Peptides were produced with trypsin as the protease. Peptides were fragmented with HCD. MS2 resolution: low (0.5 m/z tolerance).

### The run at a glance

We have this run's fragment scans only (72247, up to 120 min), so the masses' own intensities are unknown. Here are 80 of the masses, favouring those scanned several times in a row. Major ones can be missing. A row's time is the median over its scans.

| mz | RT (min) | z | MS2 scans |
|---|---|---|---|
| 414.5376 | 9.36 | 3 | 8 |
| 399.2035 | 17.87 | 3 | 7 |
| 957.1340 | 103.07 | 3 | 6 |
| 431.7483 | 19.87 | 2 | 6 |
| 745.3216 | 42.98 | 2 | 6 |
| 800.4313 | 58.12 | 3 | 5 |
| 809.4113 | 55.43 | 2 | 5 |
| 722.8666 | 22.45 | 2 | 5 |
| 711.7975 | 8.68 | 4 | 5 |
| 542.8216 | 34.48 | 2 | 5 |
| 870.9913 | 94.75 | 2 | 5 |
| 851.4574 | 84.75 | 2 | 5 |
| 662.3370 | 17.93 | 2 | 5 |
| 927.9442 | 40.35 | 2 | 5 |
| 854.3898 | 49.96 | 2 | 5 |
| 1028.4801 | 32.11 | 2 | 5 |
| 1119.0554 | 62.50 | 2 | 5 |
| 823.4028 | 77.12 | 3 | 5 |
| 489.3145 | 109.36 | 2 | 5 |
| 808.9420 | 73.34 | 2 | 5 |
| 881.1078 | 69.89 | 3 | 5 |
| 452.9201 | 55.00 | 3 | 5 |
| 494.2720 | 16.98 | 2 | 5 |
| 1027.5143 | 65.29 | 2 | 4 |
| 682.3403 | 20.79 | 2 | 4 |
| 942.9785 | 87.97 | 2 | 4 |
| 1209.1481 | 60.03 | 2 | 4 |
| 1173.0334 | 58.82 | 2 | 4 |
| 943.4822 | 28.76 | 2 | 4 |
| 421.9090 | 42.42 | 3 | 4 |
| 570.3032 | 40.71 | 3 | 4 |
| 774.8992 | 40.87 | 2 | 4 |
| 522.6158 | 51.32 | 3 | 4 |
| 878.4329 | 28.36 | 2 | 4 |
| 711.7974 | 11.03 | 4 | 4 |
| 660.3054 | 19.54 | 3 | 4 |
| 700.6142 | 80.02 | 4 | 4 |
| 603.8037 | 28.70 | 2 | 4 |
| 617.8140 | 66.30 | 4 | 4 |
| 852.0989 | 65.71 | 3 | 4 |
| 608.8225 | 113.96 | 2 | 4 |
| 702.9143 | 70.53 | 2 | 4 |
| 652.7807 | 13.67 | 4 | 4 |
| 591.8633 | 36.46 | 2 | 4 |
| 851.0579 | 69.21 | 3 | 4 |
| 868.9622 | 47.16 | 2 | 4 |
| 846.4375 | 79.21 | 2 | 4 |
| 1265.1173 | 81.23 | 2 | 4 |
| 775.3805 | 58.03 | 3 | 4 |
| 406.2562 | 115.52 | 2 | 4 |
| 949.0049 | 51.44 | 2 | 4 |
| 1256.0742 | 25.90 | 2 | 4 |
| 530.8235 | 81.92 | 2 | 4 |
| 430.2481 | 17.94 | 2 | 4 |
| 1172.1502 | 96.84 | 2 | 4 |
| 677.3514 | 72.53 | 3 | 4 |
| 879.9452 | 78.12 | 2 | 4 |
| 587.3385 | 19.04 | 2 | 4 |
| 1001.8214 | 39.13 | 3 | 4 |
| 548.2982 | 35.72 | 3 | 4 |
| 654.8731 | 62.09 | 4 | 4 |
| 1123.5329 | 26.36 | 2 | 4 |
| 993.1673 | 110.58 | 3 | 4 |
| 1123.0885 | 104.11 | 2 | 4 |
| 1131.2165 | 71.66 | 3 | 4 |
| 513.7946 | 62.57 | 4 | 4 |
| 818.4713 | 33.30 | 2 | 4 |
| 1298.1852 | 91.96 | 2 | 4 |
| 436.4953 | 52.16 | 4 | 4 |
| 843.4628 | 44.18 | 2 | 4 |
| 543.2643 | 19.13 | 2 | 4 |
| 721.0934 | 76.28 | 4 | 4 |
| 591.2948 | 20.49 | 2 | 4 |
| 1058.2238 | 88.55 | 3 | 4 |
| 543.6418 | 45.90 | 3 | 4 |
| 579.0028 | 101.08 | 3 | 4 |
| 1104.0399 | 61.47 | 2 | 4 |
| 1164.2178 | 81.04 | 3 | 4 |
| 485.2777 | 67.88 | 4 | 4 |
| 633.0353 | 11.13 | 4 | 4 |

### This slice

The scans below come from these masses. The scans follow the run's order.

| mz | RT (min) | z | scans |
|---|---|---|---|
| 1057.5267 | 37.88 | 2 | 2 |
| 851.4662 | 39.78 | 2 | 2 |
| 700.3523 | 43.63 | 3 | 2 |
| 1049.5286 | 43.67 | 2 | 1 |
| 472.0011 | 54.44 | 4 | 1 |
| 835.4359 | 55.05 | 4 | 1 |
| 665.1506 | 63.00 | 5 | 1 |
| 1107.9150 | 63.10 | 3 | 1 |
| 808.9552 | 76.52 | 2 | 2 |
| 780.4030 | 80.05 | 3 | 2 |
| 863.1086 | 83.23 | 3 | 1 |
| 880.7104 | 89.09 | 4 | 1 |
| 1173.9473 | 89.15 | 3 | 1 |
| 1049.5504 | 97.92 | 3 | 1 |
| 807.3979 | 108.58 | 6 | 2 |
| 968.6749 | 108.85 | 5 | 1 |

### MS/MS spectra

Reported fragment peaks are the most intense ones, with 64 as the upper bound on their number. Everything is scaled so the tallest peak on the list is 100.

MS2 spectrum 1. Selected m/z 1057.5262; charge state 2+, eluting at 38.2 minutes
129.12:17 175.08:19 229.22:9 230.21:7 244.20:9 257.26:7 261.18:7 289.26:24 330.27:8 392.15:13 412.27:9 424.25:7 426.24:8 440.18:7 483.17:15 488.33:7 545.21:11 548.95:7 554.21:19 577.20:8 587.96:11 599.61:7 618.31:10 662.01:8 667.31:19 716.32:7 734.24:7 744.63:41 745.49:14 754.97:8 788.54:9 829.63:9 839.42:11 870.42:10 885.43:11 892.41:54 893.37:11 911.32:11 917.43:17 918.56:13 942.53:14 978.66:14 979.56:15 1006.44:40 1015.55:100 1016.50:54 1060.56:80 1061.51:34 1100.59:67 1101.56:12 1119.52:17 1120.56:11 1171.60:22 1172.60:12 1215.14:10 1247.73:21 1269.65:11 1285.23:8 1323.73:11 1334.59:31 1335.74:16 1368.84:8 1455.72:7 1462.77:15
Fragment matches: y9 at 892.41 | y10 at 1006.44 | y13 at 1334.59 | y3 at 289.26 | y12 at 1247.73 | y7 at 667.31 | y1 at 175.08 | y6 at 554.21 | y11 at 1119.52 | y13 13C at 1335.74 | y5 at 483.17 | y14 at 1462.77 | b3 at 392.15 | a7 at 839.42 | y11 13C at 1120.56 | y9 13C at 893.37 | y15^2 at 788.54 | b2 at 229.22 | y4 at 426.24
What it could be:
1. VEYM[Oxidation]LQSQINPQLAGHGGR	very high, 99%

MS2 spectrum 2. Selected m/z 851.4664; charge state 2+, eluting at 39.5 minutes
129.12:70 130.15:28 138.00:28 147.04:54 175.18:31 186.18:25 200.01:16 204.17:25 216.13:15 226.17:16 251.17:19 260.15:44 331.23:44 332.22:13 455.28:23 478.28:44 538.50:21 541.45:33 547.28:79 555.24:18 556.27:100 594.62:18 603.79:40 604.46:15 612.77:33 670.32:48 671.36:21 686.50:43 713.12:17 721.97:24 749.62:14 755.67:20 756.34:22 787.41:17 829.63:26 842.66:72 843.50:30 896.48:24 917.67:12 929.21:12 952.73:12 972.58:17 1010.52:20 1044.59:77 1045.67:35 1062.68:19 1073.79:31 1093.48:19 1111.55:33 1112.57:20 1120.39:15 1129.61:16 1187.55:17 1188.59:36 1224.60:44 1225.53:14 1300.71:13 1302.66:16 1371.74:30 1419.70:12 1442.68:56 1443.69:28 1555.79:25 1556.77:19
Fragment matches: b5 at 556.27 | precursor-H2O^2 at 842.66 | a1 at 129.12 | b13 at 1442.68 | y1 at 147.04 | b6 at 670.32 | y3 at 331.23 | b11 at 1224.60 | y4 at 478.28 | y2 at 260.15 | b12^2 at 686.50 | b10 at 1111.55 | b11^2 at 612.77 | b12 at 1371.74 | b13 13C at 1443.69 | b14 at 1555.79 | b8 at 896.48 | b13^2 at 721.97 | b4 at 455.28 | b6 13C at 671.36 | b9 at 1010.52 | b10 13C at 1112.57 | b14 13C at 1556.77 | b10-H2O at 1093.48 | y10-NH3 at 1129.61 | b11 13C at 1225.53
What it could be:
1. RQAVTNPQ[Deamidated]NTLFAIK	moderate, 70%
2. RQAVTNPQN[Deamidated]TLFAIK	very low, 15%
3. RQAVTN[Deamidated]PQNTLFAIK	very low, 10%

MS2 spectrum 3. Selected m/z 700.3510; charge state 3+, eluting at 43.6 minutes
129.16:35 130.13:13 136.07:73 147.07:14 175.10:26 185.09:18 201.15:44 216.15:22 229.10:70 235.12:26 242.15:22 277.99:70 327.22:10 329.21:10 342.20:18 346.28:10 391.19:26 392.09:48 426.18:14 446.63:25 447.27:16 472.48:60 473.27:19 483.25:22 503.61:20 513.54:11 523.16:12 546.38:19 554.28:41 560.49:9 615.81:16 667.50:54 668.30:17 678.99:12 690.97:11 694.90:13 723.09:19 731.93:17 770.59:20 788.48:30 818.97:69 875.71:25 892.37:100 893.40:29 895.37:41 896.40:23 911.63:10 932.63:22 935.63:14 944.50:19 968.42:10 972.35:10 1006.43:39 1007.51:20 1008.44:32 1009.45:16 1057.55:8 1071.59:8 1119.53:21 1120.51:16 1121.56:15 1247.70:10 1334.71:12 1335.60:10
Fragment matches: y9 at 892.37 | immonium Y at 136.07 | b2 at 229.10 | y7 at 667.50 | b3 at 392.09 | a2 at 201.15 | y6 at 554.28 | y10 at 1006.43 | y15^2 at 788.48 | y9 13C at 893.40 | y1 at 175.10 | y9^2 at 446.63 | y5^2 at 242.15 | y5 at 483.25 | y11 at 1119.53 | y10 13C at 1007.51 | y10^2 at 503.61 | y14^2 at 731.93 | y7 13C at 668.30 | y11 13C at 1120.51 | y4 at 426.18 | y17^2 at 935.63 | b4 at 523.16 | y13 at 1334.71 | y13 13C at 1335.60 | y12 at 1247.70 | y11^2 at 560.49
What it could be:
1. VEYMLQSQINPQLAGHGGR picked at isotope +1	low, 50%
2. VEYMLQSQ[Deamidated]INPQLAGHGGR	very low, 20%
3. VEYMLQ[Deamidated]SQINPQLAGHGGR	very low, 10%
4. VEYMLQSQIN[Deamidated]PQLAGHGGR	very low, 5%

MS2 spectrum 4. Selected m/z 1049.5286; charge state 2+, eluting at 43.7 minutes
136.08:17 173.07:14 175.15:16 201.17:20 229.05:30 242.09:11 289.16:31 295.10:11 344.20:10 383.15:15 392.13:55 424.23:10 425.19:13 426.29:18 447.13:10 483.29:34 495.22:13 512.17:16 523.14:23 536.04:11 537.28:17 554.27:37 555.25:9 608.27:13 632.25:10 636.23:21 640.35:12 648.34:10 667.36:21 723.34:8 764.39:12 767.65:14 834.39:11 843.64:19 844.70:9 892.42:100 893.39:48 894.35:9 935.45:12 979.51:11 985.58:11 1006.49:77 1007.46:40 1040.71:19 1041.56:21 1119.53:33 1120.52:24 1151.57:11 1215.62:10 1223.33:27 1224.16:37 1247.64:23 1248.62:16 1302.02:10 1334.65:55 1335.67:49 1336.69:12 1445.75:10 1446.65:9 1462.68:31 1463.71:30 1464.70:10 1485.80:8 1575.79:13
Relative to scan 1, the neutral mass is about 16.00 Da lighter. The peaks in common include that scan's y6, y7, y9, y10, y11, y12, y13 and y14.
Fragment matches: y9 at 892.42 | y10 at 1006.49 | b3 at 392.13 | y13 at 1334.65 | y13 13C at 1335.67 | y9 13C at 893.39 | y10 13C at 1007.46 | y6 at 554.27 | y5 at 483.29 | y11 at 1119.53 | y14 at 1462.68 | y3 at 289.16 | b2 at 229.05 | y14 13C at 1463.71 | y11 13C at 1120.52 | y12 at 1247.64 | b4 at 523.14 | b5 at 636.23 | y7 at 667.36 | a2 at 201.17 | precursor-H2O^2 at 1040.71 | y4 at 426.29 | y6-NH3 at 537.28 | immonium Y at 136.08 | y1 at 175.15 | y12 13C at 1248.62 | y15 at 1575.79 | a5 at 608.27 | a4 at 495.22 | y17^2 at 935.45 | b6 at 764.39 | b7-NH3 at 834.39 | b8 at 979.51 | y14-NH3 at 1445.75 | y14-NH3 13C at 1446.65 | y6 13C at 555.25
What it could be:
1. VEYMLQSQINPQLAGHGGR	very high, 99%

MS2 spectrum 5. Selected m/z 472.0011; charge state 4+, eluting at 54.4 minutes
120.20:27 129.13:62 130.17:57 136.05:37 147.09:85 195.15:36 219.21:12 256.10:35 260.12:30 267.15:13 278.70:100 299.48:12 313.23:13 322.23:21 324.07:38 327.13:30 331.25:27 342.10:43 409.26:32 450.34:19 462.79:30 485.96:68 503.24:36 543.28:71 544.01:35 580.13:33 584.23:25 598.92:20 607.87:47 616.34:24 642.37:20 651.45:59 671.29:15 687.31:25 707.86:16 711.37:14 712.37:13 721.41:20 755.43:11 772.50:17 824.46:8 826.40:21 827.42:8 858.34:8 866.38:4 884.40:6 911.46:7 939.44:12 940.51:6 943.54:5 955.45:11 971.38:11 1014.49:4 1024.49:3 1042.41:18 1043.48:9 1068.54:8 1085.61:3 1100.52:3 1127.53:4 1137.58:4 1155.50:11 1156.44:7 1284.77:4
Fragment matches: y1 at 147.09 | y10^2 at 543.28 | y9^2 at 485.96 | y1-H2O at 129.13 | y12^2 at 651.45 | y11^2 at 607.87 | b3 at 342.10 | b3-H2O or y9^3 at 324.07 | y16^3 at 580.13 | y2 at 260.12 | y3 at 331.25 | b5 at 584.23 | b13^2 at 721.41 | y11-H2O^2 at 598.92 | y12-H2O^2 at 642.37 | y8^2 at 450.34 | y14^2 at 772.50 | y13^2 at 707.86 | b6 at 671.29 | y3-H2O at 313.23 | y10-NH3 at 1068.54 | y10 at 1085.61
What it could be:
1. FGHEISEDALRDAIALK	very high, 99%

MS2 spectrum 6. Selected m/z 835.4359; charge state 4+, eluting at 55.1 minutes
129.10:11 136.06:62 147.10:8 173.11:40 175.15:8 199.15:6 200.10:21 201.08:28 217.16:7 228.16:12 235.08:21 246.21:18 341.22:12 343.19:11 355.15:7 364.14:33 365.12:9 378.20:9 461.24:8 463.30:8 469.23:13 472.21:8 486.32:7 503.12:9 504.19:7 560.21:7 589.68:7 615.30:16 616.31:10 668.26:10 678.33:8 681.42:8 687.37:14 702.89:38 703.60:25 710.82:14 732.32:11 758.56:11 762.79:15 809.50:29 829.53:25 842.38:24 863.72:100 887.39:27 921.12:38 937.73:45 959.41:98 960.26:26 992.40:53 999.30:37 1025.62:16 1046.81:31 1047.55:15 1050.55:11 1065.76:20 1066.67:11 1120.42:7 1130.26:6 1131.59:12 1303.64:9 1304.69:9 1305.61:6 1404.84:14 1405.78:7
Fragment matches: y22^3 at 863.72 | y25^3 at 959.41 | immonium Y at 136.06 | y26^3 at 992.40 | y8 at 937.73 | a2 at 173.11 | y12^2 at 702.89 | y24^3 at 921.12 | b3 at 364.14 | y27^3 at 1046.81 | b2 at 201.08 | y23^3 at 887.39 | b8-H2O at 829.53 | y2 at 246.21 | y12 at 1404.84 | y6 at 687.37 | y2-H2O at 228.16 | b7-H2O at 732.32 | y9 at 1050.55 | b12^2 at 668.26 | b3 13C at 365.12 | y4 at 503.12 | b4 at 463.30 | y1 at 175.15 | y12 13C at 1405.78 | y10^2 at 589.68 | y4-NH3 at 486.32 | b5-H2O at 560.21
What it could be:
1. SLYVDTAPM[Oxidation]RGQIQDIEPEQIHLAIKEAR picked at isotope +1	high, 95%

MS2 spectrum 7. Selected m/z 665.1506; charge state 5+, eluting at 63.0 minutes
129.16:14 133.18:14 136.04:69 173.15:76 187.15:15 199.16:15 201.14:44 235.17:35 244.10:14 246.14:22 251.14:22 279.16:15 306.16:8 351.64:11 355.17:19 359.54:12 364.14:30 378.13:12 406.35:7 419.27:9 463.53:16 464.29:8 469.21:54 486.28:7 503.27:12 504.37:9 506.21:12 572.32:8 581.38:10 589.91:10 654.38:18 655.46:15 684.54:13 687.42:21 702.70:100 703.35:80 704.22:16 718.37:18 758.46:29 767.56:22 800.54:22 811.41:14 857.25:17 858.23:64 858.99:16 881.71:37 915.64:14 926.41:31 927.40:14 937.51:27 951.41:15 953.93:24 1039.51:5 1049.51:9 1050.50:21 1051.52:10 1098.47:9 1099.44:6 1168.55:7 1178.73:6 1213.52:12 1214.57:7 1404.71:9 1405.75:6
Fragment matches: y12^2 at 703.35 | a2 at 173.15 | immonium Y at 136.04 | y22^3 at 858.23 | y8^2 at 469.21 | b2 at 201.14 | y15^2 at 881.71 | b3 at 364.14 | y8 at 937.51 | y25^3 at 953.93 | y2 at 246.14 | y7 at 800.54 | y13^2 at 767.56 | y9 at 1050.50 | y6 at 687.42 | y11^2 at 654.38 | y24^3 at 915.64 | y4 at 503.27 | y10^2 at 589.91 | y9 13C at 1051.52 | y12 or a13 at 1404.71 | y4-NH3 at 486.28 | y10 at 1178.73
What it could be:
1. SLYVDTAPMRGQIQDIEPEQIHLAIKEAR	very high, 99%

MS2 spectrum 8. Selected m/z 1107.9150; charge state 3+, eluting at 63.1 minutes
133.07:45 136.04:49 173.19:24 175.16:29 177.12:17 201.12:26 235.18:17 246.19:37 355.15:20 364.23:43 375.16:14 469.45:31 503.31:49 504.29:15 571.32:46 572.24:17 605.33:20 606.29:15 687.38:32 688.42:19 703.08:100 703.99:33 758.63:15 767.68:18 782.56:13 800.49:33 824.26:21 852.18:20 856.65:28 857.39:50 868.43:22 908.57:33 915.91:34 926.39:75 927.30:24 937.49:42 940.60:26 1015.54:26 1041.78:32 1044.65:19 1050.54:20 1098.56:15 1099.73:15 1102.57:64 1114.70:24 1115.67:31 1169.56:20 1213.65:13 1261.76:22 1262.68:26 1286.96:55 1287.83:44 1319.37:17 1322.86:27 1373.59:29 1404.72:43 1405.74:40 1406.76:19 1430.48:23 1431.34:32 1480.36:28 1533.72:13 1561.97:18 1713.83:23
Same neutral mass as scan 7, in a different charge state and at about the same time. Recurring here: scan 7's y4, y6, y7, y8, y8^2, y12^2, y13^2 and y24^3.
Fragment matches: y12^2 at 703.08 | y22^2 at 1286.96 | immonium Y at 136.04 | y4 at 503.31 | b3 at 364.23 | y12 at 1404.72 | y8 at 937.49 | y12 13C at 1405.74 | y2 at 246.19 | y24^3 at 915.91 | y7 at 800.49 | y6 at 687.38 | y8^2 at 469.45 | y1 at 175.16 | b2 at 201.12 | b25^3 at 940.60 | a2 at 173.19 | y25^2 at 1430.48 | b22^2 at 1261.76 | y14^2 at 824.26 | y13^2 at 767.68 | y4 13C at 504.29 | y3 at 375.16 | y7-H2O or y20^3 at 782.56 | y13 at 1533.72
What it could be:
1. SLYVDTAPMRGQIQDIEPEQIHLAIKEAR	very high, 99%

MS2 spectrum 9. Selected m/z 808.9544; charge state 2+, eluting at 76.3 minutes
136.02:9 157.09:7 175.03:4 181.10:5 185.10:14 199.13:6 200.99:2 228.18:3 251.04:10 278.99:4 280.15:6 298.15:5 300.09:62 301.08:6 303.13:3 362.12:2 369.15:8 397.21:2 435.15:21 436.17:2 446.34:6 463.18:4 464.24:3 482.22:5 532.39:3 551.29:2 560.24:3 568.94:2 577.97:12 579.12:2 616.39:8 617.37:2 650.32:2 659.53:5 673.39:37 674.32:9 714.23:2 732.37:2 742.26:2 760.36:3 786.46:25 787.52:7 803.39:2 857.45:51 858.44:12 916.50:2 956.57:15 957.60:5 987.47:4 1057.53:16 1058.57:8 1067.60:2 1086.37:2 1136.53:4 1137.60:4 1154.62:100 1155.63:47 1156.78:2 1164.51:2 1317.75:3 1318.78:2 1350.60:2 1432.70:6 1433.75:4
Fragment matches: y12 at 1154.62 | b3 at 300.09 | y9 at 857.45 | y12 13C at 1155.63 | y7 at 673.39 | y8 at 786.46 | a4 at 435.15 | y11 at 1057.53 | y10 at 956.57 | b2 at 185.10 | y9 13C at 858.44 | y12^2 at 577.97 | immonium Y at 136.02 | y7 13C at 674.32 | b11 at 1058.57 | y6 at 616.39 | y8 13C at 787.52 | y4 at 446.34 | y14 at 1432.70 | y13^2 at 659.53 | y10 13C at 957.60 | b4 at 463.18 | y12-NH3 at 1137.60 | y14 13C at 1433.75 | y1 at 175.03 | a5 at 532.39 | y13 at 1317.75 | y2-H2O at 228.18 | b5 at 560.24 | b7 at 760.36 | b7-H2O at 742.26 | y13 13C at 1318.78 | y13-H2O^2 at 650.32 | y6 13C at 617.37 | a7 at 732.37
What it could be:
1. LADYPTVAIGGISLAR	very high, 99%

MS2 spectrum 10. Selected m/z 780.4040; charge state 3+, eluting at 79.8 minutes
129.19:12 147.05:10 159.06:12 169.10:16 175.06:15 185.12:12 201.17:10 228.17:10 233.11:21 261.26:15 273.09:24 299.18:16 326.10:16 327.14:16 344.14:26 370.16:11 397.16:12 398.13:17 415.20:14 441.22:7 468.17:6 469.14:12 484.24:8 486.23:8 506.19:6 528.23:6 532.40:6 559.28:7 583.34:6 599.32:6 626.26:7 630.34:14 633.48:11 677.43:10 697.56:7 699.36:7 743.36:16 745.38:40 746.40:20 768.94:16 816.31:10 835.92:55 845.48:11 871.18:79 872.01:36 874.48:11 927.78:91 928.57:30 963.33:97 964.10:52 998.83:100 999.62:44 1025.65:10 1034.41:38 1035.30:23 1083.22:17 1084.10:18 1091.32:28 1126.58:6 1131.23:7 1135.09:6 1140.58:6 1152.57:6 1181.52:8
Fragment matches: y18^2 at 998.83 | y17^2 at 963.33 | y16^2 at 927.78 | y15^2 at 871.18 | y14^2 at 835.92 | y6 at 745.38 | y19^2 at 1034.41 | y20^2 at 1091.32 | b4 at 344.14 | b3 at 273.09 | y6 13C at 746.40 | b5-NH3 at 398.13 | b21^2 at 1083.22 | b4-H2O at 326.10 | y1 at 175.06 | b5 at 415.20 | b6-NH3 at 469.14 | b2 at 159.06 | b5-H2O at 397.16 | b6 at 486.23 | y12^2 at 697.56 | y4-NH3 at 528.23 | b6-H2O at 468.17 | b7 at 599.32
What it could be:
1. ASNAAAIALYESLGFN[Deamidated]EATIRR	high, 85%

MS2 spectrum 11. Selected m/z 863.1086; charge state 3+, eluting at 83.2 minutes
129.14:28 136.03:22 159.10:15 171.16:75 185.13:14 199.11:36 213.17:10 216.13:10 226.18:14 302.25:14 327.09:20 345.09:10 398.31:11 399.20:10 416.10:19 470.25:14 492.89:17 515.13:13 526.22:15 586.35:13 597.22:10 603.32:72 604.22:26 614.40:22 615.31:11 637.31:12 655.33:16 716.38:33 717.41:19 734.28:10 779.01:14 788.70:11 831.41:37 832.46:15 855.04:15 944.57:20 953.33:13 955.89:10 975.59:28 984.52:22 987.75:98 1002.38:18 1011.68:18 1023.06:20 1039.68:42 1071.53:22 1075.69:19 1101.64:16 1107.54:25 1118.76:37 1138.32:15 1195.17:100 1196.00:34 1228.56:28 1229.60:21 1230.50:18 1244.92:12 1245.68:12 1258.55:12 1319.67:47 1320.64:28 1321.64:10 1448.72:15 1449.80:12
Fragment matches: y21^2 at 1195.17 | y17^2 at 987.75 | a2 at 171.16 | y5 at 603.32 | y11 at 1319.67 | y7 at 831.41 | b2 at 199.11 | y6 at 716.38 | y11 13C at 1320.64 | y5 13C at 604.22 | y9 at 1107.54 | immonium Y at 136.03 | y18^2 at 1023.06 | y8 at 944.57 | y6 13C at 717.41 | b5-NH3 or y13^3 at 526.22 | y7 13C at 832.46 | y12 at 1448.72 | y5^2 at 302.25 | y12 13C at 1449.80 | y22^2 at 1244.92 | b6-NH3 at 597.22
What it could be:
1. VVN[Deamidated]DNAPQTAKEPDYLDIPAFLR	moderate, 65%
2. VVNDN[Deamidated]APQTAKEPDYLDIPAFLR	very low, 35%

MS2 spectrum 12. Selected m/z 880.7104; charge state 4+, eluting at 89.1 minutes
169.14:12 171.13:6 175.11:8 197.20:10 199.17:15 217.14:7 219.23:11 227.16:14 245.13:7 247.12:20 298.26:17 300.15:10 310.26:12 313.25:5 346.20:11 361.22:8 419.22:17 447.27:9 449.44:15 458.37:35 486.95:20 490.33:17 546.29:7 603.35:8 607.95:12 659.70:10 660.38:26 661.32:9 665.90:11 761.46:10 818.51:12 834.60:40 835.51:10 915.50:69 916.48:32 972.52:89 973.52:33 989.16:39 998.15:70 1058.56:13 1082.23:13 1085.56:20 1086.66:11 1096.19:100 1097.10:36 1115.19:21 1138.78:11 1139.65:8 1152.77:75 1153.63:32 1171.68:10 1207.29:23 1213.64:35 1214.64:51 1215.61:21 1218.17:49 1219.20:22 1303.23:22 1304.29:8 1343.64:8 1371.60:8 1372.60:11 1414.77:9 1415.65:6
Fragment matches: b19^2 at 1096.19 | y10 at 972.52 | b20^2 at 1152.77 | b17^2 at 998.15 | y9 at 915.50 | b21^2 at 1218.17 | b14^2 at 834.60 | b17-H2O^2 at 989.16 | y9^2 at 458.37 | y10 13C at 973.52 | y9 13C at 916.48 | y6 at 660.38 | b23^2 at 1303.23 | y11 at 1085.56 | y10^2 at 486.95 | b2 at 247.12 | y4 at 490.33 | y3 at 419.22 | y8 at 818.51 | y11 13C at 1086.66 | a2 at 219.23 | y7 at 761.46 | y6 13C at 661.32 | y5 at 603.35 | y1 at 175.11 | b4^2 at 245.13
What it could be:
1. VFIEHNDNFRLPANPETPVIMIGPGTGIAPFR	very high, 99%

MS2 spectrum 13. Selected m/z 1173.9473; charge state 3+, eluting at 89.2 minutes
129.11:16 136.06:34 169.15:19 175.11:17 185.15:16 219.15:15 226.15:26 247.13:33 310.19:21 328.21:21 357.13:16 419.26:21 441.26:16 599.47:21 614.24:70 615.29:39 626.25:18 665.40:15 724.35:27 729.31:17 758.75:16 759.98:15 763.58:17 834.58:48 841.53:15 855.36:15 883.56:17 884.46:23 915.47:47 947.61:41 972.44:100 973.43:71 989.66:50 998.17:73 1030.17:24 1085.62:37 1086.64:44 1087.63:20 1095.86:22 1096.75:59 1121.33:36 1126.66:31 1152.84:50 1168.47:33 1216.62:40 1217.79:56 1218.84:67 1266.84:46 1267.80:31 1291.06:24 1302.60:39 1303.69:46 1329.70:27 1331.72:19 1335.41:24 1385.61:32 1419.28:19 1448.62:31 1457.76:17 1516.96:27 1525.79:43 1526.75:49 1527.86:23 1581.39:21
Same neutral mass as scan 12, at another charge and at about the same time. Recurring here: that scan's b17^2, b19^2, b20^2, y1, y3, y9, y10 and y11.
Fragment matches: y10 at 972.44 | b17^2 at 998.17 | y10 13C at 973.43 | b20^2 at 1152.84 | y15 13C at 1526.75 | b14^2 at 834.58 | y9 at 915.47 | y15 at 1525.79 | b16^2 at 947.61 | y12 at 1216.62 | y11 at 1085.62 | b2 at 247.13 | b11 at 1385.61 | y13 at 1329.70 | b19^2 at 1095.86 | y3 at 419.26 | b5 at 626.25 | y15^2 at 763.58 | y1 at 175.11 | b7 at 855.36 | a2 at 219.15 | y13^2 at 665.40
What it could be:
1. VFIEHNDNFRLPANPETPVIMIGPGTGIAPFR	high, 90%

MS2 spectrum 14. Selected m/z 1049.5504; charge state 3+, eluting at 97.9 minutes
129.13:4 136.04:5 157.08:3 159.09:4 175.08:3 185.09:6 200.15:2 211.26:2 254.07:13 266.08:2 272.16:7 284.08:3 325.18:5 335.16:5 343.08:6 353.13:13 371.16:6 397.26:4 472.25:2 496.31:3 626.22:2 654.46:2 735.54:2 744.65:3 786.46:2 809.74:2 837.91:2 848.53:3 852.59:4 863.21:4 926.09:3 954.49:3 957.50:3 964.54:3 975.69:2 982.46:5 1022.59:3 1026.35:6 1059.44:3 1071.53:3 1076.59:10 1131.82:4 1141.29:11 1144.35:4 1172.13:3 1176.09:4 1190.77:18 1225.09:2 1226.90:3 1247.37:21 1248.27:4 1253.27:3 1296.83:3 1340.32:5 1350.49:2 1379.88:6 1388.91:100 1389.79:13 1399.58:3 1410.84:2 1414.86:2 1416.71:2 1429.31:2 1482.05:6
Fragment matches: y25^2 at 1388.91 | y22^2 at 1247.37 | y21^2 at 1190.77 | b3-H2O at 254.07 | b4-H2O at 353.13 | y20^2 or b21-H2O^2 at 1141.29 | y19^2 at 1076.59 | b3 at 272.16 | b2 at 185.09 | y27^2 at 1482.05 | y18^2 at 1026.35 | b4 at 371.16 | y24^2 at 1340.32 | y15^2 at 852.59 | y23^2 at 1296.83 | y1 at 175.08 | y7 at 735.54 | b7 at 654.46
What it could be:
1. SPSVPSVLVETSFITNPEEERLLGTAAFR	very high, 99%

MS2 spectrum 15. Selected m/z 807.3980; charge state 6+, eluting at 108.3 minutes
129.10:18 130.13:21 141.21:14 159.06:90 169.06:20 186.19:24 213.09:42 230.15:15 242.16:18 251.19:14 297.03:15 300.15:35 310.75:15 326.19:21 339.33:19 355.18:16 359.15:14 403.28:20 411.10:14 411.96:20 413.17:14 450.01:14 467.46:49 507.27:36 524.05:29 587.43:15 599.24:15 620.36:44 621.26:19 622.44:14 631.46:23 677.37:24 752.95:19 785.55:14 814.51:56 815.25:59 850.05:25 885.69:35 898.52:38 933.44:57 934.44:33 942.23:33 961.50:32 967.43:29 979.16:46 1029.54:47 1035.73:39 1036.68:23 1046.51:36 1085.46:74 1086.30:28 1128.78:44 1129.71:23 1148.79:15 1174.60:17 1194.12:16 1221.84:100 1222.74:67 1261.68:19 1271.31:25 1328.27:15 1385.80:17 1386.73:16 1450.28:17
Fragment matches: y19^2 at 1221.84 | immonium W at 159.06 | y26^3 at 1085.46 | b8 at 933.44 | b8^2 at 467.46 | y24^3 or b9-NH3 at 1029.54 | y15^2 at 979.16 | b5 at 620.36 | y17^2 at 1128.78 | b18^2 or y16^2 at 1035.73 | b4 at 507.27 | b9 at 1046.51 | b8 13C at 934.44 | y23^3 at 967.43 | b9^2 at 524.05 | y20^2 at 1271.31 | y13^2 at 850.05 | b6 at 677.37 | b11^2 at 631.46 | y1-NH3 at 130.13 | b7^2 at 403.28 | b11 at 1261.68 | b5 13C at 621.26 | b6^2 at 339.33 | y2-H2O at 242.16 | y1-H2O at 129.10 | b10 at 1174.60 | y23^2 at 1450.28 | y22^2 or b24^2 at 1385.80 | y21^2 at 1328.27 | b5^2 at 310.75 | y5 at 587.43 | y3 at 359.15 | b2 at 251.19
What it could be:
1. HLQQLGQQIQSPDLPAWEDNVGEWIEEMKEEWRHDVEVLK	very high, 99%

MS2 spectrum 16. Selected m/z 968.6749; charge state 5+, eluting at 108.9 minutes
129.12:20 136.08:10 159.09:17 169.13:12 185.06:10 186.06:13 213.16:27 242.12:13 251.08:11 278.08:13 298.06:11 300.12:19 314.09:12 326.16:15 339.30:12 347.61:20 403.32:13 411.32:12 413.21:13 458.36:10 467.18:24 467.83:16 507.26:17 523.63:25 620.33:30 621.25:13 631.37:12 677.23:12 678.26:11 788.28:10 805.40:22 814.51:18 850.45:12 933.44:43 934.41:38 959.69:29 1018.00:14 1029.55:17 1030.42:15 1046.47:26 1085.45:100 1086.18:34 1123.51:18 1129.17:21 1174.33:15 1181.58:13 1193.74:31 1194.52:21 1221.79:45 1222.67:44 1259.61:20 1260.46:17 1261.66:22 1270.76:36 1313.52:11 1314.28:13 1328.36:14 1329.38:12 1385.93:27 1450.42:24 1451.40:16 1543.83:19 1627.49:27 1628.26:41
The same neutral mass as scan 15, at another charge. The peaks in common include that scan's b8^2, b9, b11, b11^2, y19^2, y21^2, y23^2 and y26^3.
Fragment matches: y26^3 at 1085.45 | y19^2 at 1221.79 | b8 at 933.44 | b28-H2O^2 or b28-NH3^2 at 1628.26 | y20^2 at 1270.76 | y29^3 at 1193.74 | b5 at 620.33 | y22^2 or b24^2 at 1385.93 | y26^2 at 1627.49 | b9 at 1046.47 | y23^2 at 1450.42 | b8^2 at 467.18 | b11 at 1261.66 | b7 at 805.40 | y1-H2O at 129.12 | b9-NH3 at 1029.55 | b4 at 507.26 | immonium W at 159.09 | y21^2 at 1328.36 | y2-H2O at 242.12 | y9 at 1181.58 | b7^2 at 403.32 | b5 13C at 621.25 | b11^2 at 631.37 | b6^2 at 339.30 | b6 at 677.23 | b2 at 251.08 | b7-NH3 at 788.28
What it could be:
1. HLQQLGQQIQSPDLPAWEDNVGEWIEEMKEEWRHDVEVLK	high, 90%

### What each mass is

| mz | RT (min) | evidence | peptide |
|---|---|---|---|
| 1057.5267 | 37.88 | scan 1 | VEYM[Oxidation]LQSQINPQLAGHGGR |
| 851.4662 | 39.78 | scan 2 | RQAVTNPQ[Deamidated]NTLFAIK (site uncertain) |
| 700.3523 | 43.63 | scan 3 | VEYMLQSQINPQLAGHGGR picked at isotope +1 (modification uncertain) |
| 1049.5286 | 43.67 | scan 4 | VEYMLQSQINPQLAGHGGR |
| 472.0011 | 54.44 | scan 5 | FGHEISEDALRDAIALK |
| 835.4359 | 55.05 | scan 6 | SLYVDTAPM[Oxidation]RGQIQDIEPEQIHLAIKEAR picked at isotope +1 |
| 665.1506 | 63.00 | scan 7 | SLYVDTAPMRGQIQDIEPEQIHLAIKEAR |
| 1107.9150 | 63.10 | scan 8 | SLYVDTAPMRGQIQDIEPEQIHLAIKEAR |
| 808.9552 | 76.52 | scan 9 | LADYPTVAIGGISLAR |
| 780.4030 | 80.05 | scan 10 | ASNAAAIALYESLGFN[Deamidated]EATIRR |
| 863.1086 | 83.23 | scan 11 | VVN[Deamidated]DNAPQTAKEPDYLDIPAFLR (site uncertain) |
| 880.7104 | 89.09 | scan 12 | VFIEHNDNFRLPANPETPVIMIGPGTGIAPFR |
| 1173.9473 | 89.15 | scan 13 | VFIEHNDNFRLPANPETPVIMIGPGTGIAPFR |
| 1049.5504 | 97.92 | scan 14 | SPSVPSVLVETSFITNPEEERLLGTAAFR |
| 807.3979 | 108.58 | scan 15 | HLQQLGQQIQSPDLPAWEDNVGEWIEEMKEEWRHDVEVLK |
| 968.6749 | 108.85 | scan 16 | HLQQLGQQIQSPDLPAWEDNVGEWIEEMKEEWRHDVEVLK |